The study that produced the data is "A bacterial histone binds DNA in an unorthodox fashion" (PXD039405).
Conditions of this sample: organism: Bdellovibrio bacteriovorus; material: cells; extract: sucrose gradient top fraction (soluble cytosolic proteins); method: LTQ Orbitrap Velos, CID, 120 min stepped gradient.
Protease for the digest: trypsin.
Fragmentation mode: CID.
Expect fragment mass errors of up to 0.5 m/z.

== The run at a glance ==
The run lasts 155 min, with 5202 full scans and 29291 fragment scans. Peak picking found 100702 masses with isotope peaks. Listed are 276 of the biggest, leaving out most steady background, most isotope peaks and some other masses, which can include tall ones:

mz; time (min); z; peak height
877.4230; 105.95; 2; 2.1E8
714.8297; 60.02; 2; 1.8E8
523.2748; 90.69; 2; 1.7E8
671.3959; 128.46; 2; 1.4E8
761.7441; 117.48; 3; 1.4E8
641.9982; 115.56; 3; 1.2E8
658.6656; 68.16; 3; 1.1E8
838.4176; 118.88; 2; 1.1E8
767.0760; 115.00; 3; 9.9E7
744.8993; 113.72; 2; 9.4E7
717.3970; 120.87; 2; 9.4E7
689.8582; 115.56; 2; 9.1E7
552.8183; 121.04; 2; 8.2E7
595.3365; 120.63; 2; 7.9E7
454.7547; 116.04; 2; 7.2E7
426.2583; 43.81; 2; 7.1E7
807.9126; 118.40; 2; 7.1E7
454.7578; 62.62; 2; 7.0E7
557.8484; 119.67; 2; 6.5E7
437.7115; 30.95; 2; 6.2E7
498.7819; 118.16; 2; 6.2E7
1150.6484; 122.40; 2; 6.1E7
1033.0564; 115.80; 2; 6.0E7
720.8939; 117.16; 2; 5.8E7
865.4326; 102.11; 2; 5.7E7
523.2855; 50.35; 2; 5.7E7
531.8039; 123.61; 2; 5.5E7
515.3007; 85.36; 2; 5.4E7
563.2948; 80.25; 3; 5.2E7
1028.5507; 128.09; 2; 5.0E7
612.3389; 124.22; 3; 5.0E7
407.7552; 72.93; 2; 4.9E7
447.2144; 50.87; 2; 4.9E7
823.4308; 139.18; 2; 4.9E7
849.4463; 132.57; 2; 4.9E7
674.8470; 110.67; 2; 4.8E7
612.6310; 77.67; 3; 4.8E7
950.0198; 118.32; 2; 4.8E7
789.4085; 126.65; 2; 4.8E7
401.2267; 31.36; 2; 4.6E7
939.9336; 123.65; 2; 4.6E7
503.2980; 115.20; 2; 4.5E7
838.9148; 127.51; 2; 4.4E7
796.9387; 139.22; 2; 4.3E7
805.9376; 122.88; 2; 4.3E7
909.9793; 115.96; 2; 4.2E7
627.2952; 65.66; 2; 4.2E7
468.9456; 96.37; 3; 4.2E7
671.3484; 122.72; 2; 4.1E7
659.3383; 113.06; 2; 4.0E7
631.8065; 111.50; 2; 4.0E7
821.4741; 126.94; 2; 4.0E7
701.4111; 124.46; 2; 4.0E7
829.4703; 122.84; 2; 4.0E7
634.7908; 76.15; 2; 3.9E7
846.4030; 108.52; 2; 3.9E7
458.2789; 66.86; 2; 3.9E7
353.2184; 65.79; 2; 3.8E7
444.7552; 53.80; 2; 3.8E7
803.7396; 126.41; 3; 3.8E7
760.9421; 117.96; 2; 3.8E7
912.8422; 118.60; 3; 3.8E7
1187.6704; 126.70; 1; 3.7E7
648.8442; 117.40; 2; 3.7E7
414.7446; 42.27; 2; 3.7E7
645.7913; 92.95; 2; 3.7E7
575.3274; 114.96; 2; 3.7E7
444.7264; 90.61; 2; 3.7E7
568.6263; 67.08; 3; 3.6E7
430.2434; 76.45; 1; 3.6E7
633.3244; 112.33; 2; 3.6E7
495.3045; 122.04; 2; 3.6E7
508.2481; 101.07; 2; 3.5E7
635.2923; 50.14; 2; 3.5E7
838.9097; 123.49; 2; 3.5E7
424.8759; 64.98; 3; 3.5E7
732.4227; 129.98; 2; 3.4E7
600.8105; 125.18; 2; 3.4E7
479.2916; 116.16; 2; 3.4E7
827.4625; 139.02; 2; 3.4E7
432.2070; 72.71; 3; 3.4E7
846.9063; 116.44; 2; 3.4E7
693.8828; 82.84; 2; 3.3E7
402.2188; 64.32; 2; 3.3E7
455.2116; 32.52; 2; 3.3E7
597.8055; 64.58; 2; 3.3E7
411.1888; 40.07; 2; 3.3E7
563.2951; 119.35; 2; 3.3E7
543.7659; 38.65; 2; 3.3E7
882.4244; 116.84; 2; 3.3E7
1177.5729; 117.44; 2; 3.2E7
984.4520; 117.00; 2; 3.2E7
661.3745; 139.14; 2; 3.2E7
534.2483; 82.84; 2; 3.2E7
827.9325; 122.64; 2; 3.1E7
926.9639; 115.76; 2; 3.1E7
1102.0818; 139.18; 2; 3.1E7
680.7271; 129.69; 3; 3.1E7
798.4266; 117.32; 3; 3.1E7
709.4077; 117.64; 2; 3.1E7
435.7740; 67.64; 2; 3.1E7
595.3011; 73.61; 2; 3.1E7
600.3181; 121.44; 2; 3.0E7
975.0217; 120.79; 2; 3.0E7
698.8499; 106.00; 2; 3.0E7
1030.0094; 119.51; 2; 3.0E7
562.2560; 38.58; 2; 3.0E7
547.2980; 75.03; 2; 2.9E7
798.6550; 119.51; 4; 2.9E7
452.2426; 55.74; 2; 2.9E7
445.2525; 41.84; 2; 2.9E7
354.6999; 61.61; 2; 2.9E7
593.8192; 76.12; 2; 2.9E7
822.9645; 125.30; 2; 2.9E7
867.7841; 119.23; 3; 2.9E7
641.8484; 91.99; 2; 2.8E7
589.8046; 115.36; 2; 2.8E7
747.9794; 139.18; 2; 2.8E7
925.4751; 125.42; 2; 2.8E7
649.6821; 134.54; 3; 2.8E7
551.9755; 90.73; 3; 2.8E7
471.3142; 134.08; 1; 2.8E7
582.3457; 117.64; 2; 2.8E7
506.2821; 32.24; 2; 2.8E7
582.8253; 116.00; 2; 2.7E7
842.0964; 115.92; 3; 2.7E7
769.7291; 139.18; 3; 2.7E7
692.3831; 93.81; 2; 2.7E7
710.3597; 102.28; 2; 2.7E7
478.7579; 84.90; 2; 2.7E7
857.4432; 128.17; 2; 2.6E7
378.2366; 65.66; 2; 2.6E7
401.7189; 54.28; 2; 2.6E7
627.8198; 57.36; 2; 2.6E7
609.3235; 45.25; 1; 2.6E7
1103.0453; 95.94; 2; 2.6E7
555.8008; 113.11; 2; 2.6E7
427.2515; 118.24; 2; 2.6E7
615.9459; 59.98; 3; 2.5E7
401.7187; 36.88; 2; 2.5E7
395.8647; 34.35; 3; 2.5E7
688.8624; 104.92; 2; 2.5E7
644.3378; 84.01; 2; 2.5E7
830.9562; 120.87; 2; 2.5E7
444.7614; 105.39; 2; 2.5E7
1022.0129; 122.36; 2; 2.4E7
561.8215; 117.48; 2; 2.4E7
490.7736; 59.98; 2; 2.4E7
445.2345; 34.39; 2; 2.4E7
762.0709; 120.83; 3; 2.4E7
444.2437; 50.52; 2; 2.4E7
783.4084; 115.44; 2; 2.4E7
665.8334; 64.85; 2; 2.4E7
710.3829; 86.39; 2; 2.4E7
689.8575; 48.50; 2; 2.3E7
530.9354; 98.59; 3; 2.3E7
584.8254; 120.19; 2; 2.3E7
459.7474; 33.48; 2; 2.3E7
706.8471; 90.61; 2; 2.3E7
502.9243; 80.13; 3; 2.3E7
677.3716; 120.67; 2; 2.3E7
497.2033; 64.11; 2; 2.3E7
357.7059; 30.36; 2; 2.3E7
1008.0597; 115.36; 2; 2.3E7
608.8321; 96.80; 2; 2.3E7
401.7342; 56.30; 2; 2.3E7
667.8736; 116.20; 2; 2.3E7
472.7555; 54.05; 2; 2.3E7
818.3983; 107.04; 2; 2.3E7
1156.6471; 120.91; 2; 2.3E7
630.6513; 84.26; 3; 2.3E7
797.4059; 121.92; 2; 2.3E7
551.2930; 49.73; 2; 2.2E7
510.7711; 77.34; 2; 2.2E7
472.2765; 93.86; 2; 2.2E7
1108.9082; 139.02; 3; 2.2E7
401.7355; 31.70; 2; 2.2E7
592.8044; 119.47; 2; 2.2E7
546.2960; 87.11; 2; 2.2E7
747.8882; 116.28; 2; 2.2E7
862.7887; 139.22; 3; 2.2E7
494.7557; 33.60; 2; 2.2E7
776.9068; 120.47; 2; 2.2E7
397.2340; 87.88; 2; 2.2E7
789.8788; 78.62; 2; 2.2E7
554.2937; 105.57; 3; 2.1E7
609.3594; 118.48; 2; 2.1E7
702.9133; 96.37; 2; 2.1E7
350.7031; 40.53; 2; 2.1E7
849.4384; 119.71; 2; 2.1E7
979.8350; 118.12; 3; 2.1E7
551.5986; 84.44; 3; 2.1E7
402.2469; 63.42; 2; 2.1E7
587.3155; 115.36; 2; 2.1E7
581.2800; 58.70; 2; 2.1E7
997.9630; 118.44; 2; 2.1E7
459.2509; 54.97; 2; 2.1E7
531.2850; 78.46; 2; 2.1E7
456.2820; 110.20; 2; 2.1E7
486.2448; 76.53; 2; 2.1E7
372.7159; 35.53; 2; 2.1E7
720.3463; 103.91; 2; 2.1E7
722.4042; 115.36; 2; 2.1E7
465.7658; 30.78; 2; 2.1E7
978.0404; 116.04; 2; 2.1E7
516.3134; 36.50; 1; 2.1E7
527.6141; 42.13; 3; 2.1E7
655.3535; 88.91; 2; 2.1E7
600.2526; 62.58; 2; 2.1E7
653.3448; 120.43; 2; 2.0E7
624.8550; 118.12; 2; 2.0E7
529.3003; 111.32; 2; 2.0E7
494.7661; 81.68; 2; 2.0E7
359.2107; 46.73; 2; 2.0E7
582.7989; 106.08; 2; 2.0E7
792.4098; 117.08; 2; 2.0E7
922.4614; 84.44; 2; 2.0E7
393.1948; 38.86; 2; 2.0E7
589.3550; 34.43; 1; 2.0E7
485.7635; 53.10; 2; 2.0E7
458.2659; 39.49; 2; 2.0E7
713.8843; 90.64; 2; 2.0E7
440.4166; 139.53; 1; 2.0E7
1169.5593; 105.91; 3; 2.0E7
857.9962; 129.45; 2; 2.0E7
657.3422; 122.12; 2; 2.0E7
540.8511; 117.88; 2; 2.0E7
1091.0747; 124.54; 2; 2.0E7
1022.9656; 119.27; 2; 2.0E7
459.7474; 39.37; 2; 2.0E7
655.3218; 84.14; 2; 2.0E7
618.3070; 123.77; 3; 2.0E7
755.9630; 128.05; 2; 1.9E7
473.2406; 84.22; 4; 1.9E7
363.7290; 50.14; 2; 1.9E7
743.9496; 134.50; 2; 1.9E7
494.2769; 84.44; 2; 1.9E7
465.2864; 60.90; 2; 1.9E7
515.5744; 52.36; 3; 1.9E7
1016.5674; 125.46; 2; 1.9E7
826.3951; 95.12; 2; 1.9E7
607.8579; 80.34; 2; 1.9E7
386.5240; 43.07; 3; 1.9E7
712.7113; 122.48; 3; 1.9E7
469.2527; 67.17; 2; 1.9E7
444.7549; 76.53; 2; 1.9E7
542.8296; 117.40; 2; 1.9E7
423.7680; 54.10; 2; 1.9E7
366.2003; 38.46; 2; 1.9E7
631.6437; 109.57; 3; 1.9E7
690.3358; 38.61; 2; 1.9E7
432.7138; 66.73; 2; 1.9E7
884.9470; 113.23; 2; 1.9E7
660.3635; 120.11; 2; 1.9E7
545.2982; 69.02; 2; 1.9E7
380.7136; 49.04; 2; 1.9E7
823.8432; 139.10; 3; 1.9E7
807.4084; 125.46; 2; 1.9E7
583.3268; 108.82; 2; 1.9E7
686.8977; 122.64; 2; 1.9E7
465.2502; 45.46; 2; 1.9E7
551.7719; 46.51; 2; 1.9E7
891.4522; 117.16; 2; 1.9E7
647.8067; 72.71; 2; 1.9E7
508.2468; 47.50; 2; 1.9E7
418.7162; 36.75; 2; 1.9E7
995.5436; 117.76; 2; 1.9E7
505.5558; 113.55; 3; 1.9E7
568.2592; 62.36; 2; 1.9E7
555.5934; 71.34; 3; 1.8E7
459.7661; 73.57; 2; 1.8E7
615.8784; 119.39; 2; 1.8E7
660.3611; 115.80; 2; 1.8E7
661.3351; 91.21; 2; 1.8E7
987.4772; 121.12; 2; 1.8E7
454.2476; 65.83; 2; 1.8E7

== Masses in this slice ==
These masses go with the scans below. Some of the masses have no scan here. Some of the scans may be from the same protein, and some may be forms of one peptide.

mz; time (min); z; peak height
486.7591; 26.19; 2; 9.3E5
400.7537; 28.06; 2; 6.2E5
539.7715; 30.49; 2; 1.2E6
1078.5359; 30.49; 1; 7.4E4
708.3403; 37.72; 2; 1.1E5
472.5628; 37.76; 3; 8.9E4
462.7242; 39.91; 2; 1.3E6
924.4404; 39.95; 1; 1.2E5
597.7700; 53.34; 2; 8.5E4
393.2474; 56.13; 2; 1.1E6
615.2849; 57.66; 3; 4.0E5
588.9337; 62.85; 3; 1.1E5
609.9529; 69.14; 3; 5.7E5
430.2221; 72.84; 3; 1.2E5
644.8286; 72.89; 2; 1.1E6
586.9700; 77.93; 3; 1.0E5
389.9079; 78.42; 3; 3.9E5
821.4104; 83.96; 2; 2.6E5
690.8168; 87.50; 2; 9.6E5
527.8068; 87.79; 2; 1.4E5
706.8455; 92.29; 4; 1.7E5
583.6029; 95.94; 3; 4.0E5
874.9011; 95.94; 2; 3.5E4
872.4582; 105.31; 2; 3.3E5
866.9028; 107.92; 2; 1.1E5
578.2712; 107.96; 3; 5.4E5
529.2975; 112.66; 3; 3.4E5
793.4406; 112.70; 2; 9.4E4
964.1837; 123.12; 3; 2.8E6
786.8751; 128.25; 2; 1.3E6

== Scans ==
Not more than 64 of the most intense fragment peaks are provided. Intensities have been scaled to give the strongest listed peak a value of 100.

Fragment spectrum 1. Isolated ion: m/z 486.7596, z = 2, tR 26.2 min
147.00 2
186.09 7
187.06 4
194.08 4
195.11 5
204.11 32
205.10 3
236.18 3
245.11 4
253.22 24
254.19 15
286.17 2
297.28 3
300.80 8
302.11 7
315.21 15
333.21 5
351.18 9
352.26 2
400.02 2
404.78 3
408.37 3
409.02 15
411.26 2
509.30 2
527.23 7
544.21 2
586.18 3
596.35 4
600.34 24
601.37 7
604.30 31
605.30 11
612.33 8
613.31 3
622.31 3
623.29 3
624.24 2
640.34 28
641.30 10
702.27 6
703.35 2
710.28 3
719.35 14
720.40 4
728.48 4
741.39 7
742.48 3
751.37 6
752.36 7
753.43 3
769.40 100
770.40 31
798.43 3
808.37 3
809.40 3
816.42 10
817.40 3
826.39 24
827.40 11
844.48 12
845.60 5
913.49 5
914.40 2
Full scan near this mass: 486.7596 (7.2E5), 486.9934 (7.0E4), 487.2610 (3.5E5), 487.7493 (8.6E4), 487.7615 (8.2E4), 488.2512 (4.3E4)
Sequence: RPDGTLEGK
Posterior probability: 99%
Source protein: CpaF protein (cpaF, Q6MPQ4)
Interpreted peaks:
- b7, 769.40
- y2, 204.11
- y6, 604.30
- b7 isotope, 770.40
- b6, 640.34
- b8, 826.39
- b2, 254.19
- y3-H2O, 315.21
- y7, 719.35
- y6 isotope, 605.30
- b8 isotope, 827.40
- b6 isotope, 641.30
- y8, 816.42
- b3-H2O, 351.18
- a6, 612.33
- y2-H2O, 186.09
- a7, 741.39
- b5, 527.23
- b7-NH3, 752.36
- b7-H2O, 751.37
- y3, 333.21
- y7 isotope, 720.40
- b8-NH3, 809.40
- y8 isotope, 817.40
- b6-H2O, 622.31
- b7-NH3 isotope, 753.43
- b2-H2O, 236.18
- b8-H2O, 808.37
- b5-H2O, 509.30

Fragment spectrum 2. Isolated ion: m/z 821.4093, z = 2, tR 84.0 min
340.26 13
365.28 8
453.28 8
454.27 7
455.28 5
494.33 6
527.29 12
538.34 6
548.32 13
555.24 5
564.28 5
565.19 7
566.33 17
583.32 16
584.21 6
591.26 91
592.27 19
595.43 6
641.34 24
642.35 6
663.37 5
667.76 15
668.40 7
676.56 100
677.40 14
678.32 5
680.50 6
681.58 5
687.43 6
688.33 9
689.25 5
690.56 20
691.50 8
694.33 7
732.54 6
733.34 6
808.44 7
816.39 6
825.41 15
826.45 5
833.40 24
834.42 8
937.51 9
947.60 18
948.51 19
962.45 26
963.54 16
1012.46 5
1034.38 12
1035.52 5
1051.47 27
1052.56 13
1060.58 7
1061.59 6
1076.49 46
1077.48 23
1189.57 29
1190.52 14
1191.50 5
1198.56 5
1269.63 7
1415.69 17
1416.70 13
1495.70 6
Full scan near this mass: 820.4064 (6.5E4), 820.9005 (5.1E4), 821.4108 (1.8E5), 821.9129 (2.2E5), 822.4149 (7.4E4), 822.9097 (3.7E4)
Sequence: ILPELNEQNPEM(ox)AK
Posterior probability: 99%
Source protein: ABC-type multidrug transport system substrate-binding protein (Bd1770, Q6MM72)
Interpreted peaks:
- y5, 591.26
- y9, 1076.49
- y10, 1189.57
- b9, 1051.47
- y8, 962.45
- y7, 833.40
- y9 isotope, 1077.48
- y5 isotope, 592.27
- y12, 1415.69
- b5, 566.33
- y8 isotope, 963.54
- y10 isotope, 1190.52
- b5-H2O, 548.32
- b9 isotope, 1052.56
- y12 isotope, 1416.70
- b8, 937.51
- y6-NH3, 688.33
- y3, 365.28
- y7 isotope, 834.42
- b4, 453.28
- y10²⁺, 595.43
- y6-H2O, 687.43
- b6, 680.50
- y4, 494.33
- b13, 1495.70
- y7-NH3, 816.39
- a5, 538.34
- b6-NH3, 663.37
- y6-NH3 isotope, 689.25

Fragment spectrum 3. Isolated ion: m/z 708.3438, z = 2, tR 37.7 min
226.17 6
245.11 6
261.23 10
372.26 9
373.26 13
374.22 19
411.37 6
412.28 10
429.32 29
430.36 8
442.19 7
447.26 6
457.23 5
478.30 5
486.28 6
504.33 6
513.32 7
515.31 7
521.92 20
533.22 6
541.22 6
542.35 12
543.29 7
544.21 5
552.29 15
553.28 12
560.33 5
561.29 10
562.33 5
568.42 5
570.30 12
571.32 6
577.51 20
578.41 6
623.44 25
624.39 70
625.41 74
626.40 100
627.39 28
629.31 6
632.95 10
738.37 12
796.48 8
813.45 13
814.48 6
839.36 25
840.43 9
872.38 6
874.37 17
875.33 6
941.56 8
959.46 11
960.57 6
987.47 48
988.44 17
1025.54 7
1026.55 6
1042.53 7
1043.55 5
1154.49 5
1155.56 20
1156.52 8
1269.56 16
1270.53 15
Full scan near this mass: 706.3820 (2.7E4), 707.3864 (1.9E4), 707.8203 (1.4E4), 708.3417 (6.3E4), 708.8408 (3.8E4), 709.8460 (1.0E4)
Sequence: DEETQDRLPANK
Posterior probability: 95%
Source protein: ABC-type multidrug transport system substrate-binding protein (Bd1770, Q6MM72)
Interpreted peaks:
- b11-H2O²⁺, 626.40
- b8, 987.47
- y4, 429.32
- y10-H2O²⁺, 577.51
- b10, 1155.56
- y9²⁺, 521.92
- b3, 374.22
- b8 isotope, 988.44
- b7, 874.37
- b11, 1269.56
- b11 isotope, 1270.53
- y7, 813.45
- y5, 542.35
- a8, 959.46
- y2, 261.23
- y4-NH3, 412.28
- b10 isotope, 1156.52
- y7-NH3, 796.48
- y8, 941.56
- y4 isotope, 430.36
- y9-NH3, 1025.54
- y9, 1042.53
- b2, 245.11
- a4, 447.26
- b7 isotope, 875.33
- y4-H2O, 411.37
- y7 isotope, 814.48
- b4-H2O, 457.23
- y9 isotope, 1043.55

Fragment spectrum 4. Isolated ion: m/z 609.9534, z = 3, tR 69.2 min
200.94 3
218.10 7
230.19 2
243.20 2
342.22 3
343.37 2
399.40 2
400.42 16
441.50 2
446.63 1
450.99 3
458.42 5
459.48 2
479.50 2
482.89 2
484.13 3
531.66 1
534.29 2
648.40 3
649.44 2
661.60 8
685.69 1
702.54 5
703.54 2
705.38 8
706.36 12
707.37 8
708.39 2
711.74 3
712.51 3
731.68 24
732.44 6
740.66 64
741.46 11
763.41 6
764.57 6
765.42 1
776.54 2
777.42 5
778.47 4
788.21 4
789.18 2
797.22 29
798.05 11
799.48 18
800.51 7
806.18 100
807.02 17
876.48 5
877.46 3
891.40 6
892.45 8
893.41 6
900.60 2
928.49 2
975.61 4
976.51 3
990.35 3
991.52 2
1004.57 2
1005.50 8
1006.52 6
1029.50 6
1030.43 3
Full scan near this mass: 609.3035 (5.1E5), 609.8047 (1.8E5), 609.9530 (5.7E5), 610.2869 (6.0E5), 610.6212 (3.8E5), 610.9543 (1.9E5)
Sequence: GC(cam)MGTVHANTPEDAIVR
Posterior probability: 99%
Source protein: CpaF protein (cpaF, Q6MPQ4)
Interpreted peaks:
- y15²⁺, 806.18
- y14²⁺, 740.66
- y15-H2O²⁺, 797.22
- y14-H2O²⁺, 731.68
- y7, 799.48
- y7²⁺, 400.42
- y12²⁺, 661.60
- y7 isotope, 800.51
- b2, 218.10
- b10, 1029.50
- y4, 458.42
- y6, 702.54
- y8²⁺, 450.99
- b10 isotope, 1030.43
- y4 isotope, 459.48
- y8, 900.60
- y6 isotope, 703.54
- b9, 928.49

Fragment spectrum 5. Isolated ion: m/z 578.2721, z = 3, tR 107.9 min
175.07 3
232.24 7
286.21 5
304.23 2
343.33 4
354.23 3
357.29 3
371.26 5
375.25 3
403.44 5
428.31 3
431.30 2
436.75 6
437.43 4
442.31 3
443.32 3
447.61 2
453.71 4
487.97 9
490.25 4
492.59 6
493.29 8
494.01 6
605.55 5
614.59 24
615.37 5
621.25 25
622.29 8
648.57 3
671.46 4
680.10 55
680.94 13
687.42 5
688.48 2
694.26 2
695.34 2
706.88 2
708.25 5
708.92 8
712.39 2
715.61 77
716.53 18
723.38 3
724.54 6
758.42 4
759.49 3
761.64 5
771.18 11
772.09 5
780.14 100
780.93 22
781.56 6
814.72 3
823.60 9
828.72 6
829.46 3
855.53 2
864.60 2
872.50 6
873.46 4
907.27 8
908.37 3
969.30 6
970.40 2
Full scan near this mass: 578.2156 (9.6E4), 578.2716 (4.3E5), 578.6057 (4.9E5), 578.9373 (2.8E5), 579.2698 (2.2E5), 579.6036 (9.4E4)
Sequence: SSEAMELLNAMNTGHK
Posterior probability: 99%
Source protein: CpaF protein (cpaF, Q6MPQ4)
Interpreted peaks:
- y14²⁺, 780.14
- y13²⁺, 715.61
- y12²⁺, 680.10
- y11²⁺, 614.59
- y14-H2O²⁺ or y14-NH3²⁺, 771.18
- b9²⁺ or b5-H2O, 487.97
- y15²⁺, 823.60
- y9²⁺, 493.29
- y8, 872.50
- y8²⁺, 436.75
- y6, 687.42
- y7, 758.42
- y8 isotope, 873.46
- b4, 375.25
- b2, 175.07
- y4, 442.31
- y6 isotope, 688.48
- b3, 304.23

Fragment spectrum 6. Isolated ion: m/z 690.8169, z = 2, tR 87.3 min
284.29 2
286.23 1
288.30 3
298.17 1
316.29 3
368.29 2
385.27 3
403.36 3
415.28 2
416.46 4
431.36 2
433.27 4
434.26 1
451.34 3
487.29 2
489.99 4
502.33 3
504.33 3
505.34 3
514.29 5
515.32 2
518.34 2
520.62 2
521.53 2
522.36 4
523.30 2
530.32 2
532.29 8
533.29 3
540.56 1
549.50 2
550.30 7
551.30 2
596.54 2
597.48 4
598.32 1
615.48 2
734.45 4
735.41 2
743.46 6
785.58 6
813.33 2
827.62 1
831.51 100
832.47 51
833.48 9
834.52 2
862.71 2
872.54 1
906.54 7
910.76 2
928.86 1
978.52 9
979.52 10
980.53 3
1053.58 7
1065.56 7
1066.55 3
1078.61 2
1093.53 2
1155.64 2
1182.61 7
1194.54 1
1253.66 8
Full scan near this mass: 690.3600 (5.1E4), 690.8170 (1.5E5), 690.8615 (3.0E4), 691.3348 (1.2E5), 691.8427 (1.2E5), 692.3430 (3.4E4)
Sequence: VSESFPSEDDLR
Posterior probability: 99%
Source protein: CpaF protein (cpaF, Q6MPQ4)
Interpreted peaks:
- y7, 831.51
- y7 isotope, 832.47
- y8 or b9, 978.52
- b5-H2O, 532.29
- b5, 550.30
- y7²⁺, 416.46
- a5, 522.36
- b5-H2O isotope, 533.29
- b3, 316.29
- y4, 518.34
- b10, 1093.53
- b5 isotope, 551.30

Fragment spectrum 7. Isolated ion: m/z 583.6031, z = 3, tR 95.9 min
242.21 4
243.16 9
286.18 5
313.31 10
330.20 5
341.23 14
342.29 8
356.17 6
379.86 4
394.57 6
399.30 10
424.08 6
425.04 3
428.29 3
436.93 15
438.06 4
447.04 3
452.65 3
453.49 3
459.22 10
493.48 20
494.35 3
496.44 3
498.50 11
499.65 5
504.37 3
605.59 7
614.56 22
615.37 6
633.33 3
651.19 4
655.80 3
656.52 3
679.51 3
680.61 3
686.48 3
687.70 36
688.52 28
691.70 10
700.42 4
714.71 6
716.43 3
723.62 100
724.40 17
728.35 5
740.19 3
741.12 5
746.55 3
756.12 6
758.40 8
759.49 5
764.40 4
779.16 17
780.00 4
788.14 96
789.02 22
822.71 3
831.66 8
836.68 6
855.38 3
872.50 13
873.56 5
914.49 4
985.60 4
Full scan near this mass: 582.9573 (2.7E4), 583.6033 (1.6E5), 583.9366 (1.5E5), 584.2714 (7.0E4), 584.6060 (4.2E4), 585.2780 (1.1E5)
Relative to scan 5, the neutral mass is about 15.99 Da heavier. Shared peaks include scan 5's y7, y8, y8²⁺, y9²⁺ and y11²⁺. Shifted by that mass, divided by the ion's charge: scan 5's y13²⁺ to 723.62, y14²⁺ to 788.14, y15²⁺ to 831.66.
Sequence: SSEAM(ox)ELLNAMNTGHK
Posterior probability: 99%
Source protein: CpaF protein (cpaF, Q6MPQ4)
Interpreted peaks:
- y13²⁺, 723.62
- y14²⁺, 788.14
- y12²⁺ or y6, 687.70
- y11²⁺, 614.56
- y9²⁺, 493.48
- y14-H2O²⁺, 779.16
- y8²⁺, 436.93
- y3, 341.23
- y8, 872.50
- y12³⁺, 459.22
- y7, 758.40
- y15²⁺, 831.66
- y8 isotope, 873.56
- y7 isotope, 759.49
- b6, 651.19
- b7, 764.40
- y9, 985.60

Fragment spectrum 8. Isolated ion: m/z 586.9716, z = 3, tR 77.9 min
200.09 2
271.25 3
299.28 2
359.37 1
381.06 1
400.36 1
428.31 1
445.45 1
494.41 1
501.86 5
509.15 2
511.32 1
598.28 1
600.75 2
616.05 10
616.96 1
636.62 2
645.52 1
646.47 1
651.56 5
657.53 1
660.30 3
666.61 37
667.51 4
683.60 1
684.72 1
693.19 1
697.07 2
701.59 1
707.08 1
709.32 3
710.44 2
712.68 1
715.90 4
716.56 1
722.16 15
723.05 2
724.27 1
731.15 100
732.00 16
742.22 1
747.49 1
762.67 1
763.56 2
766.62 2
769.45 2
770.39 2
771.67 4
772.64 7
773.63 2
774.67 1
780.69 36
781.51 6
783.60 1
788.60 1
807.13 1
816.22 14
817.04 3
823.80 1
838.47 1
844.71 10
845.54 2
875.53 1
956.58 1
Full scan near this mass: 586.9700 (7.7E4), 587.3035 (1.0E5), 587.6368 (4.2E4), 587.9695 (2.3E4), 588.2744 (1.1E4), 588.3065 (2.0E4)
Sequence: AGAVETVELESDNRIR
Posterior probability: 99%
Source protein: ABC-type multidrug transport system substrate-binding protein (Bd1770, Q6MM72)
Interpreted peaks:
- y12²⁺, 731.15
- y11²⁺, 666.61
- y13²⁺, 780.69
- y12-H2O²⁺, 722.16
- y14²⁺, 816.22
- y15²⁺, 844.71
- y10²⁺, 616.05
- y8²⁺, 501.86
- b4, 299.28

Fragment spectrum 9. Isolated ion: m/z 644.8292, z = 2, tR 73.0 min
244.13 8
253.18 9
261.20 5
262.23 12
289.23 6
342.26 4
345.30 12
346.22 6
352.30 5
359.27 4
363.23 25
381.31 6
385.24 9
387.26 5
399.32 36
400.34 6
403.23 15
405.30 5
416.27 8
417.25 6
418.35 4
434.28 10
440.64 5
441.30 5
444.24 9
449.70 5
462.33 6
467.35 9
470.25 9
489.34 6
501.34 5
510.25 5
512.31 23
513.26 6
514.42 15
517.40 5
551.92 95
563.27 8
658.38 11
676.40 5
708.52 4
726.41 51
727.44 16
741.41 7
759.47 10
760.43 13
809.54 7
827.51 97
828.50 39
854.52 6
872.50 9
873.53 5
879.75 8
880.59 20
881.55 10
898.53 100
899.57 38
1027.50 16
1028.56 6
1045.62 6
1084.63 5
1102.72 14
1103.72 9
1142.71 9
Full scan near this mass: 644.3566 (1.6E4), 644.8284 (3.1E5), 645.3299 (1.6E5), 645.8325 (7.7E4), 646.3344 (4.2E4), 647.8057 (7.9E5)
Sequence: GEGFATLTIHDK
Posterior probability: 99%
Source protein: Putative pilus assembly transmembrane protein (PilQ, Q6MRH2)
Interpreted peaks:
- y8, 898.53
- y7, 827.51
- y10²⁺, 551.92
- y6, 726.41
- y7 isotope, 828.50
- y8 isotope, 899.57
- y3, 399.32
- a4, 363.23
- y4, 512.31
- y8-H2O, 880.59
- b10, 1027.50
- y6 isotope, 727.44
- b10²⁺ or y9-H2O²⁺, 514.42
- y10, 1102.72
- y2, 262.23
- b7-H2O, 658.38
- b8-H2O, 759.47
- a5, 434.28
- b5-H2O, 444.24
- y10 isotope, 1103.72
- b11, 1142.71
- b9-H2O, 872.50
- b6, 563.27
- y7-H2O, 809.54
- y9, 1045.62
- y3-H2O, 381.31
- y3 isotope, 400.34
- y4 isotope, 513.26
- b5, 462.33
- b7, 676.40
- y10-H2O, 1084.63
- b9-H2O isotope, 873.53
- y6-H2O, 708.52

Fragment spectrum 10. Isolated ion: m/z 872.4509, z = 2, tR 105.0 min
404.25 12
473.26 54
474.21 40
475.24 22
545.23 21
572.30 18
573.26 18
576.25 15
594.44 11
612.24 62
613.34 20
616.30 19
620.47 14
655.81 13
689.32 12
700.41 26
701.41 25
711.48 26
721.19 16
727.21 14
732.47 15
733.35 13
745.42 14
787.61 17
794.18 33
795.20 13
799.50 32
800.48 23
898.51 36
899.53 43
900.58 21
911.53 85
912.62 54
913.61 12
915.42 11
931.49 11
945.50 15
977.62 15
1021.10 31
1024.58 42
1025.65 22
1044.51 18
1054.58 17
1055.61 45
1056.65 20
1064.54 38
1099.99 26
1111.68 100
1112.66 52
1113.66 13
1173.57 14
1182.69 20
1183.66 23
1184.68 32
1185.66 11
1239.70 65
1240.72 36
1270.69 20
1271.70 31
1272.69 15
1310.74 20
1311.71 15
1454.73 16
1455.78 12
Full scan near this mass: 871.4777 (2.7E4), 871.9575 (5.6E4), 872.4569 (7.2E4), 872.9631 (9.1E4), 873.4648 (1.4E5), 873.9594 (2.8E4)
Sequence: unidentified

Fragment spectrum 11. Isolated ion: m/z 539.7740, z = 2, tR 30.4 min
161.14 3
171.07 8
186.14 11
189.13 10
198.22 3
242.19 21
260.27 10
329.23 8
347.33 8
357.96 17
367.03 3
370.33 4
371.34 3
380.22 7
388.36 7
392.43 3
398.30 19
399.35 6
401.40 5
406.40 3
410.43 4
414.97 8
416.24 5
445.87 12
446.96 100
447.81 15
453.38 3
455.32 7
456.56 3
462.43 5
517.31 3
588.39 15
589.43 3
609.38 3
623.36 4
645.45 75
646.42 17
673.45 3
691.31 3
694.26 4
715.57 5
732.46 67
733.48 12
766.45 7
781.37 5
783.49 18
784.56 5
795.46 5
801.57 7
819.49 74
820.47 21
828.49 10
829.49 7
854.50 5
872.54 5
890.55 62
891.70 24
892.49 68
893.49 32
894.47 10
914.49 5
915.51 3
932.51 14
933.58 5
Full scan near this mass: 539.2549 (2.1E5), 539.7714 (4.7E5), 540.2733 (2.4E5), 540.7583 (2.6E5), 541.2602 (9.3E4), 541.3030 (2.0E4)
Sequence: TSASSGAEQIK
Posterior probability: 99%
Source protein: Putative pilus assembly transmembrane protein (PilQ, Q6MRH2)
Interpreted peaks:
- y6, 645.45
- y8, 819.49
- y7, 732.46
- y9, 890.55
- y9 isotope, 891.70
- b3-H2O, 242.19
- y8 isotope, 820.47
- y6 isotope, 646.42
- y7-H2O²⁺, 357.96
- y5, 588.39
- b10, 932.51
- y7 isotope, 733.48
- y9²⁺, 445.87
- b2, 189.13
- y2 or b3, 260.27
- b4, 347.33
- b2-H2O, 171.07
- b4-H2O, 329.23
- y3, 388.36
- b5-H2O, 416.24
- b10 isotope, 933.58
- y9-H2O, 872.54
- b10-H2O, 914.49
- y3-H2O, 370.33
- a2, 161.14
- y4, 517.31
- y5 isotope, 589.43
- b8, 691.31

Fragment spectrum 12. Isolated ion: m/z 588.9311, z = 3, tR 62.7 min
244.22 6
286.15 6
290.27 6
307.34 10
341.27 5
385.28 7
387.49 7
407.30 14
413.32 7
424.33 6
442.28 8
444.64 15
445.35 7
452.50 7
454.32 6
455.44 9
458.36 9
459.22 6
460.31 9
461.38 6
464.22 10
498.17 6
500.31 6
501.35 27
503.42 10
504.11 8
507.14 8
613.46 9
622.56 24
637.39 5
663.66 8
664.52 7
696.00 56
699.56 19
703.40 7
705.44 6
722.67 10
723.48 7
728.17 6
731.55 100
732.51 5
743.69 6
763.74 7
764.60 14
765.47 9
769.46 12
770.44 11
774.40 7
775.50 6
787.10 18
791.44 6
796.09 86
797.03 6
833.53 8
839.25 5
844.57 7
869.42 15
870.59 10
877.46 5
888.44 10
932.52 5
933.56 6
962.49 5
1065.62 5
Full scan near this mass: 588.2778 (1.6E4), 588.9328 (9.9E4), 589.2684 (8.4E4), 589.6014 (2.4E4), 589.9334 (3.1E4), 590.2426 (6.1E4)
Against scan 7, this peptide measures about 15.98 Da heavier. Shared peaks include that scan's y3. Moved by the same mass, divided by the ion's charge: scan 7's y7 to 774.40, y8 to 888.44, y8²⁺ to 444.64, y9²⁺ to 501.35, y11²⁺ to 622.56.
Sequence: SSEAM(ox)ELLNAM(ox)NTGHK
Posterior probability: 90%
Source protein: CpaF protein (cpaF, Q6MPQ4)
Interpreted peaks:
- y13²⁺, 731.55
- y14²⁺, 796.09
- y12²⁺, 696.00
- y9²⁺, 501.35
- y11²⁺, 622.56
- y14-H2O²⁺, 787.10
- y8²⁺, 444.64
- y8, 888.44
- y12³⁺, 464.22
- y11-H2O²⁺, 613.46
- y4, 442.28
- b5-H2O, 504.11
- y6, 703.40
- y7, 774.40
- y4-H2O, 424.33
- b3-H2O, 286.15
- b8, 877.46
- y3, 341.27

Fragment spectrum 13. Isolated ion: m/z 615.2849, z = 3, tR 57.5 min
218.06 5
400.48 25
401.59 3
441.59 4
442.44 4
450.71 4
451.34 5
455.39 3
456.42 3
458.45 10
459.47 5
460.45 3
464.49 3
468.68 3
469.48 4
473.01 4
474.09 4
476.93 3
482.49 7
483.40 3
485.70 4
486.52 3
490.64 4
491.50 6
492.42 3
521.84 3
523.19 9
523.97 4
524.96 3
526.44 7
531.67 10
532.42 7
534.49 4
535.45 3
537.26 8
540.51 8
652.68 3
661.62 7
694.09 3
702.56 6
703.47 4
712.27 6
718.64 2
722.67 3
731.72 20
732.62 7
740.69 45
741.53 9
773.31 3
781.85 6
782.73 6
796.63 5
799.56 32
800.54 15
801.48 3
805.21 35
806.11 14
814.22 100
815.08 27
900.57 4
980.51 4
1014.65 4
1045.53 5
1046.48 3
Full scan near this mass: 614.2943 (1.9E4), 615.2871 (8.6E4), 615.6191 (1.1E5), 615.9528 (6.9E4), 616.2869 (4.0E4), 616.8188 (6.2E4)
Compared with scan 4, the neutral mass is about 15.99 Da heavier. Shared peaks include scan 4's b2, y4, y6, y7, y7²⁺, y8, y12²⁺ and y14²⁺. Shifted by that mass, divided by the ion's charge: scan 4's b10 to 1045.53, y15²⁺ to 814.22.
Sequence: GC(cam)M(ox)GTVHANTPEDAIVR
Posterior probability: 99%
Source protein: CpaF protein (cpaF, Q6MPQ4)
Interpreted peaks:
- y15²⁺, 814.22
- y14²⁺, 740.69
- y15-H2O²⁺, 805.21
- y7, 799.56
- y7²⁺, 400.48
- y14-H2O²⁺, 731.72
- y7 isotope, 800.54
- y4, 458.45
- b5, 523.19
- y12²⁺, 661.62
- y6, 702.56
- b10, 1045.53
- b2, 218.06
- y8, 900.57
- y9, 1014.65
- b10 isotope, 1046.48

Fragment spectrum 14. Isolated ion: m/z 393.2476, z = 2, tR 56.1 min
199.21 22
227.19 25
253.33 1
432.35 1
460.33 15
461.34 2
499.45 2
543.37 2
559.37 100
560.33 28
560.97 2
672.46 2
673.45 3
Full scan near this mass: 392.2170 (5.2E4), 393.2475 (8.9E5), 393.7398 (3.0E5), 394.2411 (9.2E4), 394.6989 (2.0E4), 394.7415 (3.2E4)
Sequence: IIVGEVR
Posterior probability: 98%
Source protein: CpaF protein (cpaF, Q6MPQ4)
Interpreted peaks:
- y5, 559.37
- y5 isotope, 560.33
- b2, 227.19
- a2, 199.21
- y4, 460.33
- y6, 672.46
- y4 isotope, 461.34

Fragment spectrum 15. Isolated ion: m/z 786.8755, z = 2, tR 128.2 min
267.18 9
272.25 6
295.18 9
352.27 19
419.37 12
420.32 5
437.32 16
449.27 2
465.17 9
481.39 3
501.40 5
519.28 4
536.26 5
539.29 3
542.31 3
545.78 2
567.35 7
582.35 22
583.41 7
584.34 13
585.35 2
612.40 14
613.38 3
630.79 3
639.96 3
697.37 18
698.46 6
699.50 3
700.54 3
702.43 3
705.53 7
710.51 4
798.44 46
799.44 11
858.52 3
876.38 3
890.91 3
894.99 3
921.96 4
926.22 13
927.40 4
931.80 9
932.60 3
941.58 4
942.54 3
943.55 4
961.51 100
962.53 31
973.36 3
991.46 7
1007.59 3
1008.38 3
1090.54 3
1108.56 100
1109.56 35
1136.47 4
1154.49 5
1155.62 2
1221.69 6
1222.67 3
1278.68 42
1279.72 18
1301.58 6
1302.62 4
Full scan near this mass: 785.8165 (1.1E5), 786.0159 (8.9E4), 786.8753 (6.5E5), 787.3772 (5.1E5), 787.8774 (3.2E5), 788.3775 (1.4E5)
Sequence: no reliable match

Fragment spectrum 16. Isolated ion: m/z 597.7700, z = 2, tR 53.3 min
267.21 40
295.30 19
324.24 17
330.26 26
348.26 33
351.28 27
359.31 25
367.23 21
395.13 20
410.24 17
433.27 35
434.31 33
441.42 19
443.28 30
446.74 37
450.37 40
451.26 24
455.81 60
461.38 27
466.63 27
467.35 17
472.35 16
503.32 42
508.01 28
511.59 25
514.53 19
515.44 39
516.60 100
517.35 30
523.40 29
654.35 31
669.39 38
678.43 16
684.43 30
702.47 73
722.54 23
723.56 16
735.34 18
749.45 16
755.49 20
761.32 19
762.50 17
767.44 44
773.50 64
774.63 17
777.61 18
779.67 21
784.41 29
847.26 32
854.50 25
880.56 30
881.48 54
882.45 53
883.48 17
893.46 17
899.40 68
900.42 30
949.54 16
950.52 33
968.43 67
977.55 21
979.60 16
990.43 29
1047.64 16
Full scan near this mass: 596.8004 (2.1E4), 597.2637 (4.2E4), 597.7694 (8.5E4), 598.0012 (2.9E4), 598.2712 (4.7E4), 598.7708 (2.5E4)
Sequence: unidentified

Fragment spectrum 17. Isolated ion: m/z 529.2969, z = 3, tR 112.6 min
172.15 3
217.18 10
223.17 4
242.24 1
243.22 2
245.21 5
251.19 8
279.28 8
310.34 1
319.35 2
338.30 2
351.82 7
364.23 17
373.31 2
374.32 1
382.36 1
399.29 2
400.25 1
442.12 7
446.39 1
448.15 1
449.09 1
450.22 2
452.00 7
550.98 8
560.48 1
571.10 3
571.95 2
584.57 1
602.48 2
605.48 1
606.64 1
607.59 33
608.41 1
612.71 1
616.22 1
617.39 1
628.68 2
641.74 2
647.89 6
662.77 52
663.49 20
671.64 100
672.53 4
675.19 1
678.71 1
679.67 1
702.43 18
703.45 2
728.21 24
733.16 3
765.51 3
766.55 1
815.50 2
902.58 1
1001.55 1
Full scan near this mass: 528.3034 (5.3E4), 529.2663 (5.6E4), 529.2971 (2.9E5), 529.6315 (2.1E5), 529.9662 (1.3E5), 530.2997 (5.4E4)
Sequence: MIQLVVHYVELNK
Posterior probability: 99%
Source protein: Putative pilus assembly transmembrane protein (PilQ, Q6MRH2)
Interpreted peaks:
- y11²⁺, 671.64
- y10²⁺, 607.59
- y12²⁺, 728.21
- b11²⁺, 663.49
- a2, 217.18
- y9²⁺, 550.98
- y7²⁺, 452.00
- b2, 245.21
- y6, 765.51
- b3, 373.31
- y5, 602.48
- y6 isotope, 766.55

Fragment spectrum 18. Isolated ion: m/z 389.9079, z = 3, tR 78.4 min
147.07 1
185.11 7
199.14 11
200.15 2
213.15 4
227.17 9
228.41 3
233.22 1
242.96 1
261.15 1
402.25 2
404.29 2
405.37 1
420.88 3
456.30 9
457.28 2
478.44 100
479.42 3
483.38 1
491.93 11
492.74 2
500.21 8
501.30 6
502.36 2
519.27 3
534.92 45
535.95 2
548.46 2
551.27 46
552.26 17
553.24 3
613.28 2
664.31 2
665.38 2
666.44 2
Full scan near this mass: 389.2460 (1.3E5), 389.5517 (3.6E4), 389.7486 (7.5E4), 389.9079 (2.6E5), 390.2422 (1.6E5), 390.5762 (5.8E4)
Sequence: VIDRLDPLVK
Posterior probability: 95%
Source protein: ABC-type multidrug transport system substrate-binding protein (Bd1770, Q6MM72)
Interpreted peaks:
- y8²⁺, 478.44
- y9²⁺, 534.92
- y4, 456.30
- a2, 185.11
- b2, 213.15
- y7²⁺, 420.88
- y4 isotope, 457.28

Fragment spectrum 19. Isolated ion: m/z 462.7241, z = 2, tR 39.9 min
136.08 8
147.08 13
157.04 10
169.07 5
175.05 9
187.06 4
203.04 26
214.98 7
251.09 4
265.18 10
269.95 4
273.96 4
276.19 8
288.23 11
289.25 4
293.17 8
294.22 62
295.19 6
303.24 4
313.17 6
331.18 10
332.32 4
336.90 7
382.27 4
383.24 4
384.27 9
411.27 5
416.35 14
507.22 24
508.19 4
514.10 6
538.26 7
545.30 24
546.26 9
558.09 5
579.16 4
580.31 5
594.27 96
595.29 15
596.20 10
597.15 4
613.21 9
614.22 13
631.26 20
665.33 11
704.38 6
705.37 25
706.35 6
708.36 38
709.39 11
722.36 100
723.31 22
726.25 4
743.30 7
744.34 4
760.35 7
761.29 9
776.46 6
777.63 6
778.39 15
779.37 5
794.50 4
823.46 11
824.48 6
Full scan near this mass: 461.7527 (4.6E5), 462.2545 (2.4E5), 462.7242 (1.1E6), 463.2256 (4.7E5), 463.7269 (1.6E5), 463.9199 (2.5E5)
Sequence: SDQSNVFK
Posterior probability: 99%
Source protein: CpaF protein (cpaF, Q6MPQ4)
Interpreted peaks:
- y6, 722.36
- y5, 594.27
- y2, 294.22
- b2, 203.04
- y6-NH3, 705.37
- y4, 507.22
- y6 isotope, 723.31
- b6, 631.26
- y5 isotope, 595.29
- b7, 778.39
- y1, 147.08
- b6-NH3, 614.22
- b3, 331.18
- a2, 175.05
- b7-NH3, 761.29
- b6-H2O, 613.21
- y2-H2O, 276.19
- b7-H2O, 760.35
- y6-NH3 isotope, 706.35
- y6-H2O, 704.38
- b3-H2O, 313.17
- b5-H2O, 514.10
- b7 isotope, 779.37
- y4 isotope, 508.19
- a3, 303.24

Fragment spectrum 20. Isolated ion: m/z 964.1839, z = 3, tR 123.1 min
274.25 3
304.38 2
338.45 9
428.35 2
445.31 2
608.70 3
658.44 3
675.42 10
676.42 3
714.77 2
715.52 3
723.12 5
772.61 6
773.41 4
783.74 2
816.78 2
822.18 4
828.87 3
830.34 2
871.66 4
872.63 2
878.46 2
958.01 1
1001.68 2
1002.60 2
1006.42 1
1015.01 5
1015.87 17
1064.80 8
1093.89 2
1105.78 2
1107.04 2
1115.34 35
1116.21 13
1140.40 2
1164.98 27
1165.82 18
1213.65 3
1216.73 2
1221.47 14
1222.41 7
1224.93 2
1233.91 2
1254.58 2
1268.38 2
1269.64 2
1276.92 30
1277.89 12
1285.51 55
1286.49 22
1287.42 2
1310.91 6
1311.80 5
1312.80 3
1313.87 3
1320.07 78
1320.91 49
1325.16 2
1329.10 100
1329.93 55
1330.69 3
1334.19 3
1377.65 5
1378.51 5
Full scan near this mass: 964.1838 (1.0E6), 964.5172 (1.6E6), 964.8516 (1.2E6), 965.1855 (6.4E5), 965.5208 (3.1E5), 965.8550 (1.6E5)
Sequence: not identified

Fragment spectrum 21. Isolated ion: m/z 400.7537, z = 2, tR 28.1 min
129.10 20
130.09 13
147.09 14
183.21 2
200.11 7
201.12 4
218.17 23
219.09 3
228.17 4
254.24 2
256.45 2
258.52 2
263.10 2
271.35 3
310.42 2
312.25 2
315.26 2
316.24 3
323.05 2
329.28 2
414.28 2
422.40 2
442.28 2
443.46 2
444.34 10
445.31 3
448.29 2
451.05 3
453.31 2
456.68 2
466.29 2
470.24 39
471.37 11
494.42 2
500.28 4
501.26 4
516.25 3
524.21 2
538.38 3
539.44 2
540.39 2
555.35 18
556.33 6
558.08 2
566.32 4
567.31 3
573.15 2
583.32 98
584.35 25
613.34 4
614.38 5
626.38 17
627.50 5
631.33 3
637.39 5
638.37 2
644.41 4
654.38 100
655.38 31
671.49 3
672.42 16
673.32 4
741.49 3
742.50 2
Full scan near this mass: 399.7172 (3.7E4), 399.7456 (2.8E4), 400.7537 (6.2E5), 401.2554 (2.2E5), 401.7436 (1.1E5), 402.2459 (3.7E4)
Sequence: RAEIIAK
Posterior probability: 99%
Source protein: Putative pilus assembly transmembrane protein (PilQ, Q6MRH2)
Interpreted peaks:
- b6, 654.38
- b5, 583.32
- b4, 470.24
- b6 isotope, 655.38
- b5 isotope, 584.35
- y2, 218.17
- a1 or y1-H2O, 129.10
- y5-H2O or a5, 555.35
- y6-H2O or a6, 626.38
- y1, 147.09
- b4 isotope, 471.37
- y4, 444.34
- b6-NH3, 637.39
- b5-NH3, 566.32
- b2, 228.17
- y6, 644.41
- y4 isotope, 445.31
- a4, 442.28
- b4-NH3, 453.31
- b6-NH3 isotope, 638.37

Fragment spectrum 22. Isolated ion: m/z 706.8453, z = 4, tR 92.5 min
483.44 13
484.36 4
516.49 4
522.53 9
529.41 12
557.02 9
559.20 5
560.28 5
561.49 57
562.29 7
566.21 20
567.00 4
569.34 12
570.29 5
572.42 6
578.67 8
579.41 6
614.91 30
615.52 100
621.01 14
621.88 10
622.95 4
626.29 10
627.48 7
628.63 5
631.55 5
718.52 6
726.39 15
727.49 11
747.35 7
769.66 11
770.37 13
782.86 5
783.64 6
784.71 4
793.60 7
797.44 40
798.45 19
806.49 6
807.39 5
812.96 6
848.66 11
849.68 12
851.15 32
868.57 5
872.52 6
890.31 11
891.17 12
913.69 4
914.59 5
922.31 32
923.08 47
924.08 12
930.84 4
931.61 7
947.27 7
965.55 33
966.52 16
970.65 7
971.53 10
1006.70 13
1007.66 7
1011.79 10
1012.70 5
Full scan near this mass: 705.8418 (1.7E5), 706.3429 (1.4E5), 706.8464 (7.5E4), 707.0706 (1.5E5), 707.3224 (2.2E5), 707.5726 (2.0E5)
Sequence: no confident match

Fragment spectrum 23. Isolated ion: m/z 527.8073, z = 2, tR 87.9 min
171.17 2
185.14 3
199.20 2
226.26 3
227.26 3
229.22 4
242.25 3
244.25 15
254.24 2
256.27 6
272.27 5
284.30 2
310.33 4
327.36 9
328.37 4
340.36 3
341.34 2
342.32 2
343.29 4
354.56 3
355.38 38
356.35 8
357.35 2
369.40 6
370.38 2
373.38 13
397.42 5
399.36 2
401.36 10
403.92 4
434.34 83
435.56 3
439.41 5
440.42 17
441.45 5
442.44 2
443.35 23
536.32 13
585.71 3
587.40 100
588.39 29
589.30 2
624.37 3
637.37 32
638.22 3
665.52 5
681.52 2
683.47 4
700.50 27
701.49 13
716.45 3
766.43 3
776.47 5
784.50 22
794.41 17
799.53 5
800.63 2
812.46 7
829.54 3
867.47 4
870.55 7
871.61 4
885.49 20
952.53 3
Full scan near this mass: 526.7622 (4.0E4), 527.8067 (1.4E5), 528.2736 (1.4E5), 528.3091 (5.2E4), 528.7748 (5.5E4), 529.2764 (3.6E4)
Sequence: IAAVIPPMSR
Posterior probability: 45%
Source protein: CpaF protein (cpaF, Q6MPQ4), if the peptide is right
Interpreted peaks:
- y5, 587.40
- b4, 355.38
- y5 isotope, 588.39
- y6, 700.50
- a5, 440.42
- y2-H2O, 244.25
- y6 isotope, 701.49
- a4, 327.36
- b4 isotope, 356.35
- y8, 870.55
- b3, 256.27
- y7, 799.53
- y6-NH3, 683.47
- y8 isotope, 871.61
- b2, 185.14
- y7 isotope, 800.63

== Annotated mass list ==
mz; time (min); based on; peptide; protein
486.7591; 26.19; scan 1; RPDGTLEGK; cpaF
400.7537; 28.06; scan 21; RAEIIAK; PilQ
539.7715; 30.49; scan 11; TSASSGAEQIK; PilQ
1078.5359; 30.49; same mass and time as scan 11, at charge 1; TSASSGAEQIK; PilQ
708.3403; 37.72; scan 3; DEETQDRLPANK; ABC-type multidrug transport system substrate-binding protein (Q6MM72)
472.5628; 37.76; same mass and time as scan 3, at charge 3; DEETQDRLPANK; ABC-type multidrug transport system substrate-binding protein (Q6MM72)
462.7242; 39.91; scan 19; SDQSNVFK; cpaF
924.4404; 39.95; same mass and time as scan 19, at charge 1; SDQSNVFK; cpaF
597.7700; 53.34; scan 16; not assigned; -
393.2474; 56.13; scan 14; IIVGEVR; cpaF
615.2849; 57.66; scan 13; GC(cam)M(ox)GTVHANTPEDAIVR; cpaF
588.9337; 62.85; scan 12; SSEAM(ox)ELLNAM(ox)NTGHK; cpaF
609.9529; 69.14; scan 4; GC(cam)MGTVHANTPEDAIVR; cpaF
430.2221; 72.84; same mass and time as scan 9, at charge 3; GEGFATLTIHDK; PilQ
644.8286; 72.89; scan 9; GEGFATLTIHDK; PilQ
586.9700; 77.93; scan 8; AGAVETVELESDNRIR; ABC-type multidrug transport system substrate-binding protein (Q6MM72)
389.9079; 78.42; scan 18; VIDRLDPLVK; ABC-type multidrug transport system substrate-binding protein (Q6MM72)
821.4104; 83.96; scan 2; ILPELNEQNPEM(ox)AK; ABC-type multidrug transport system substrate-binding protein (Q6MM72)
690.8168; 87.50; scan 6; VSESFPSEDDLR; cpaF
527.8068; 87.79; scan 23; IAAVIPPMSR (only a guess); cpaF, if the peptide is right
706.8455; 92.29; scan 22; not assigned; -
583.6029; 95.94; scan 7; SSEAM(ox)ELLNAMNTGHK; cpaF
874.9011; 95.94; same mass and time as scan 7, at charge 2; SSEAM(ox)ELLNAMNTGHK; cpaF
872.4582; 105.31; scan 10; not assigned; -
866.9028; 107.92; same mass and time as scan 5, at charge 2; SSEAMELLNAMNTGHK; cpaF
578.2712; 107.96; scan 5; SSEAMELLNAMNTGHK; cpaF
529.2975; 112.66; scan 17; MIQLVVHYVELNK; PilQ
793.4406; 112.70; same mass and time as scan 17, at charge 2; MIQLVVHYVELNK; PilQ
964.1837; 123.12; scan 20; not assigned; -
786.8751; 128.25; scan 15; not assigned; -

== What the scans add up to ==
- Scans 1, 4, 5, 6, 7, 12, 13, 14 and 19: 6 peptides of CpaF protein (cpaF, Q6MPQ4). These scans cover residues 2-9, 50-61, 221-260 and 330-338 of its 368 residues. Scan 23 may belong here too.
- Scans 2, 3, 8 and 18: 4 peptides of ABC-type multidrug transport system substrate-binding protein (Bd1770, Q6MM72). These scans cover residues 67-82, 182-191, 230-243 and 306-317 of its 317 residues.
- Scans 9, 11, 17 and 21: 4 peptides of Putative pilus assembly transmembrane protein (PilQ, Q6MRH2). These scans cover residues 94-105, 225-231, 275-287 and 492-502 of its 509 residues.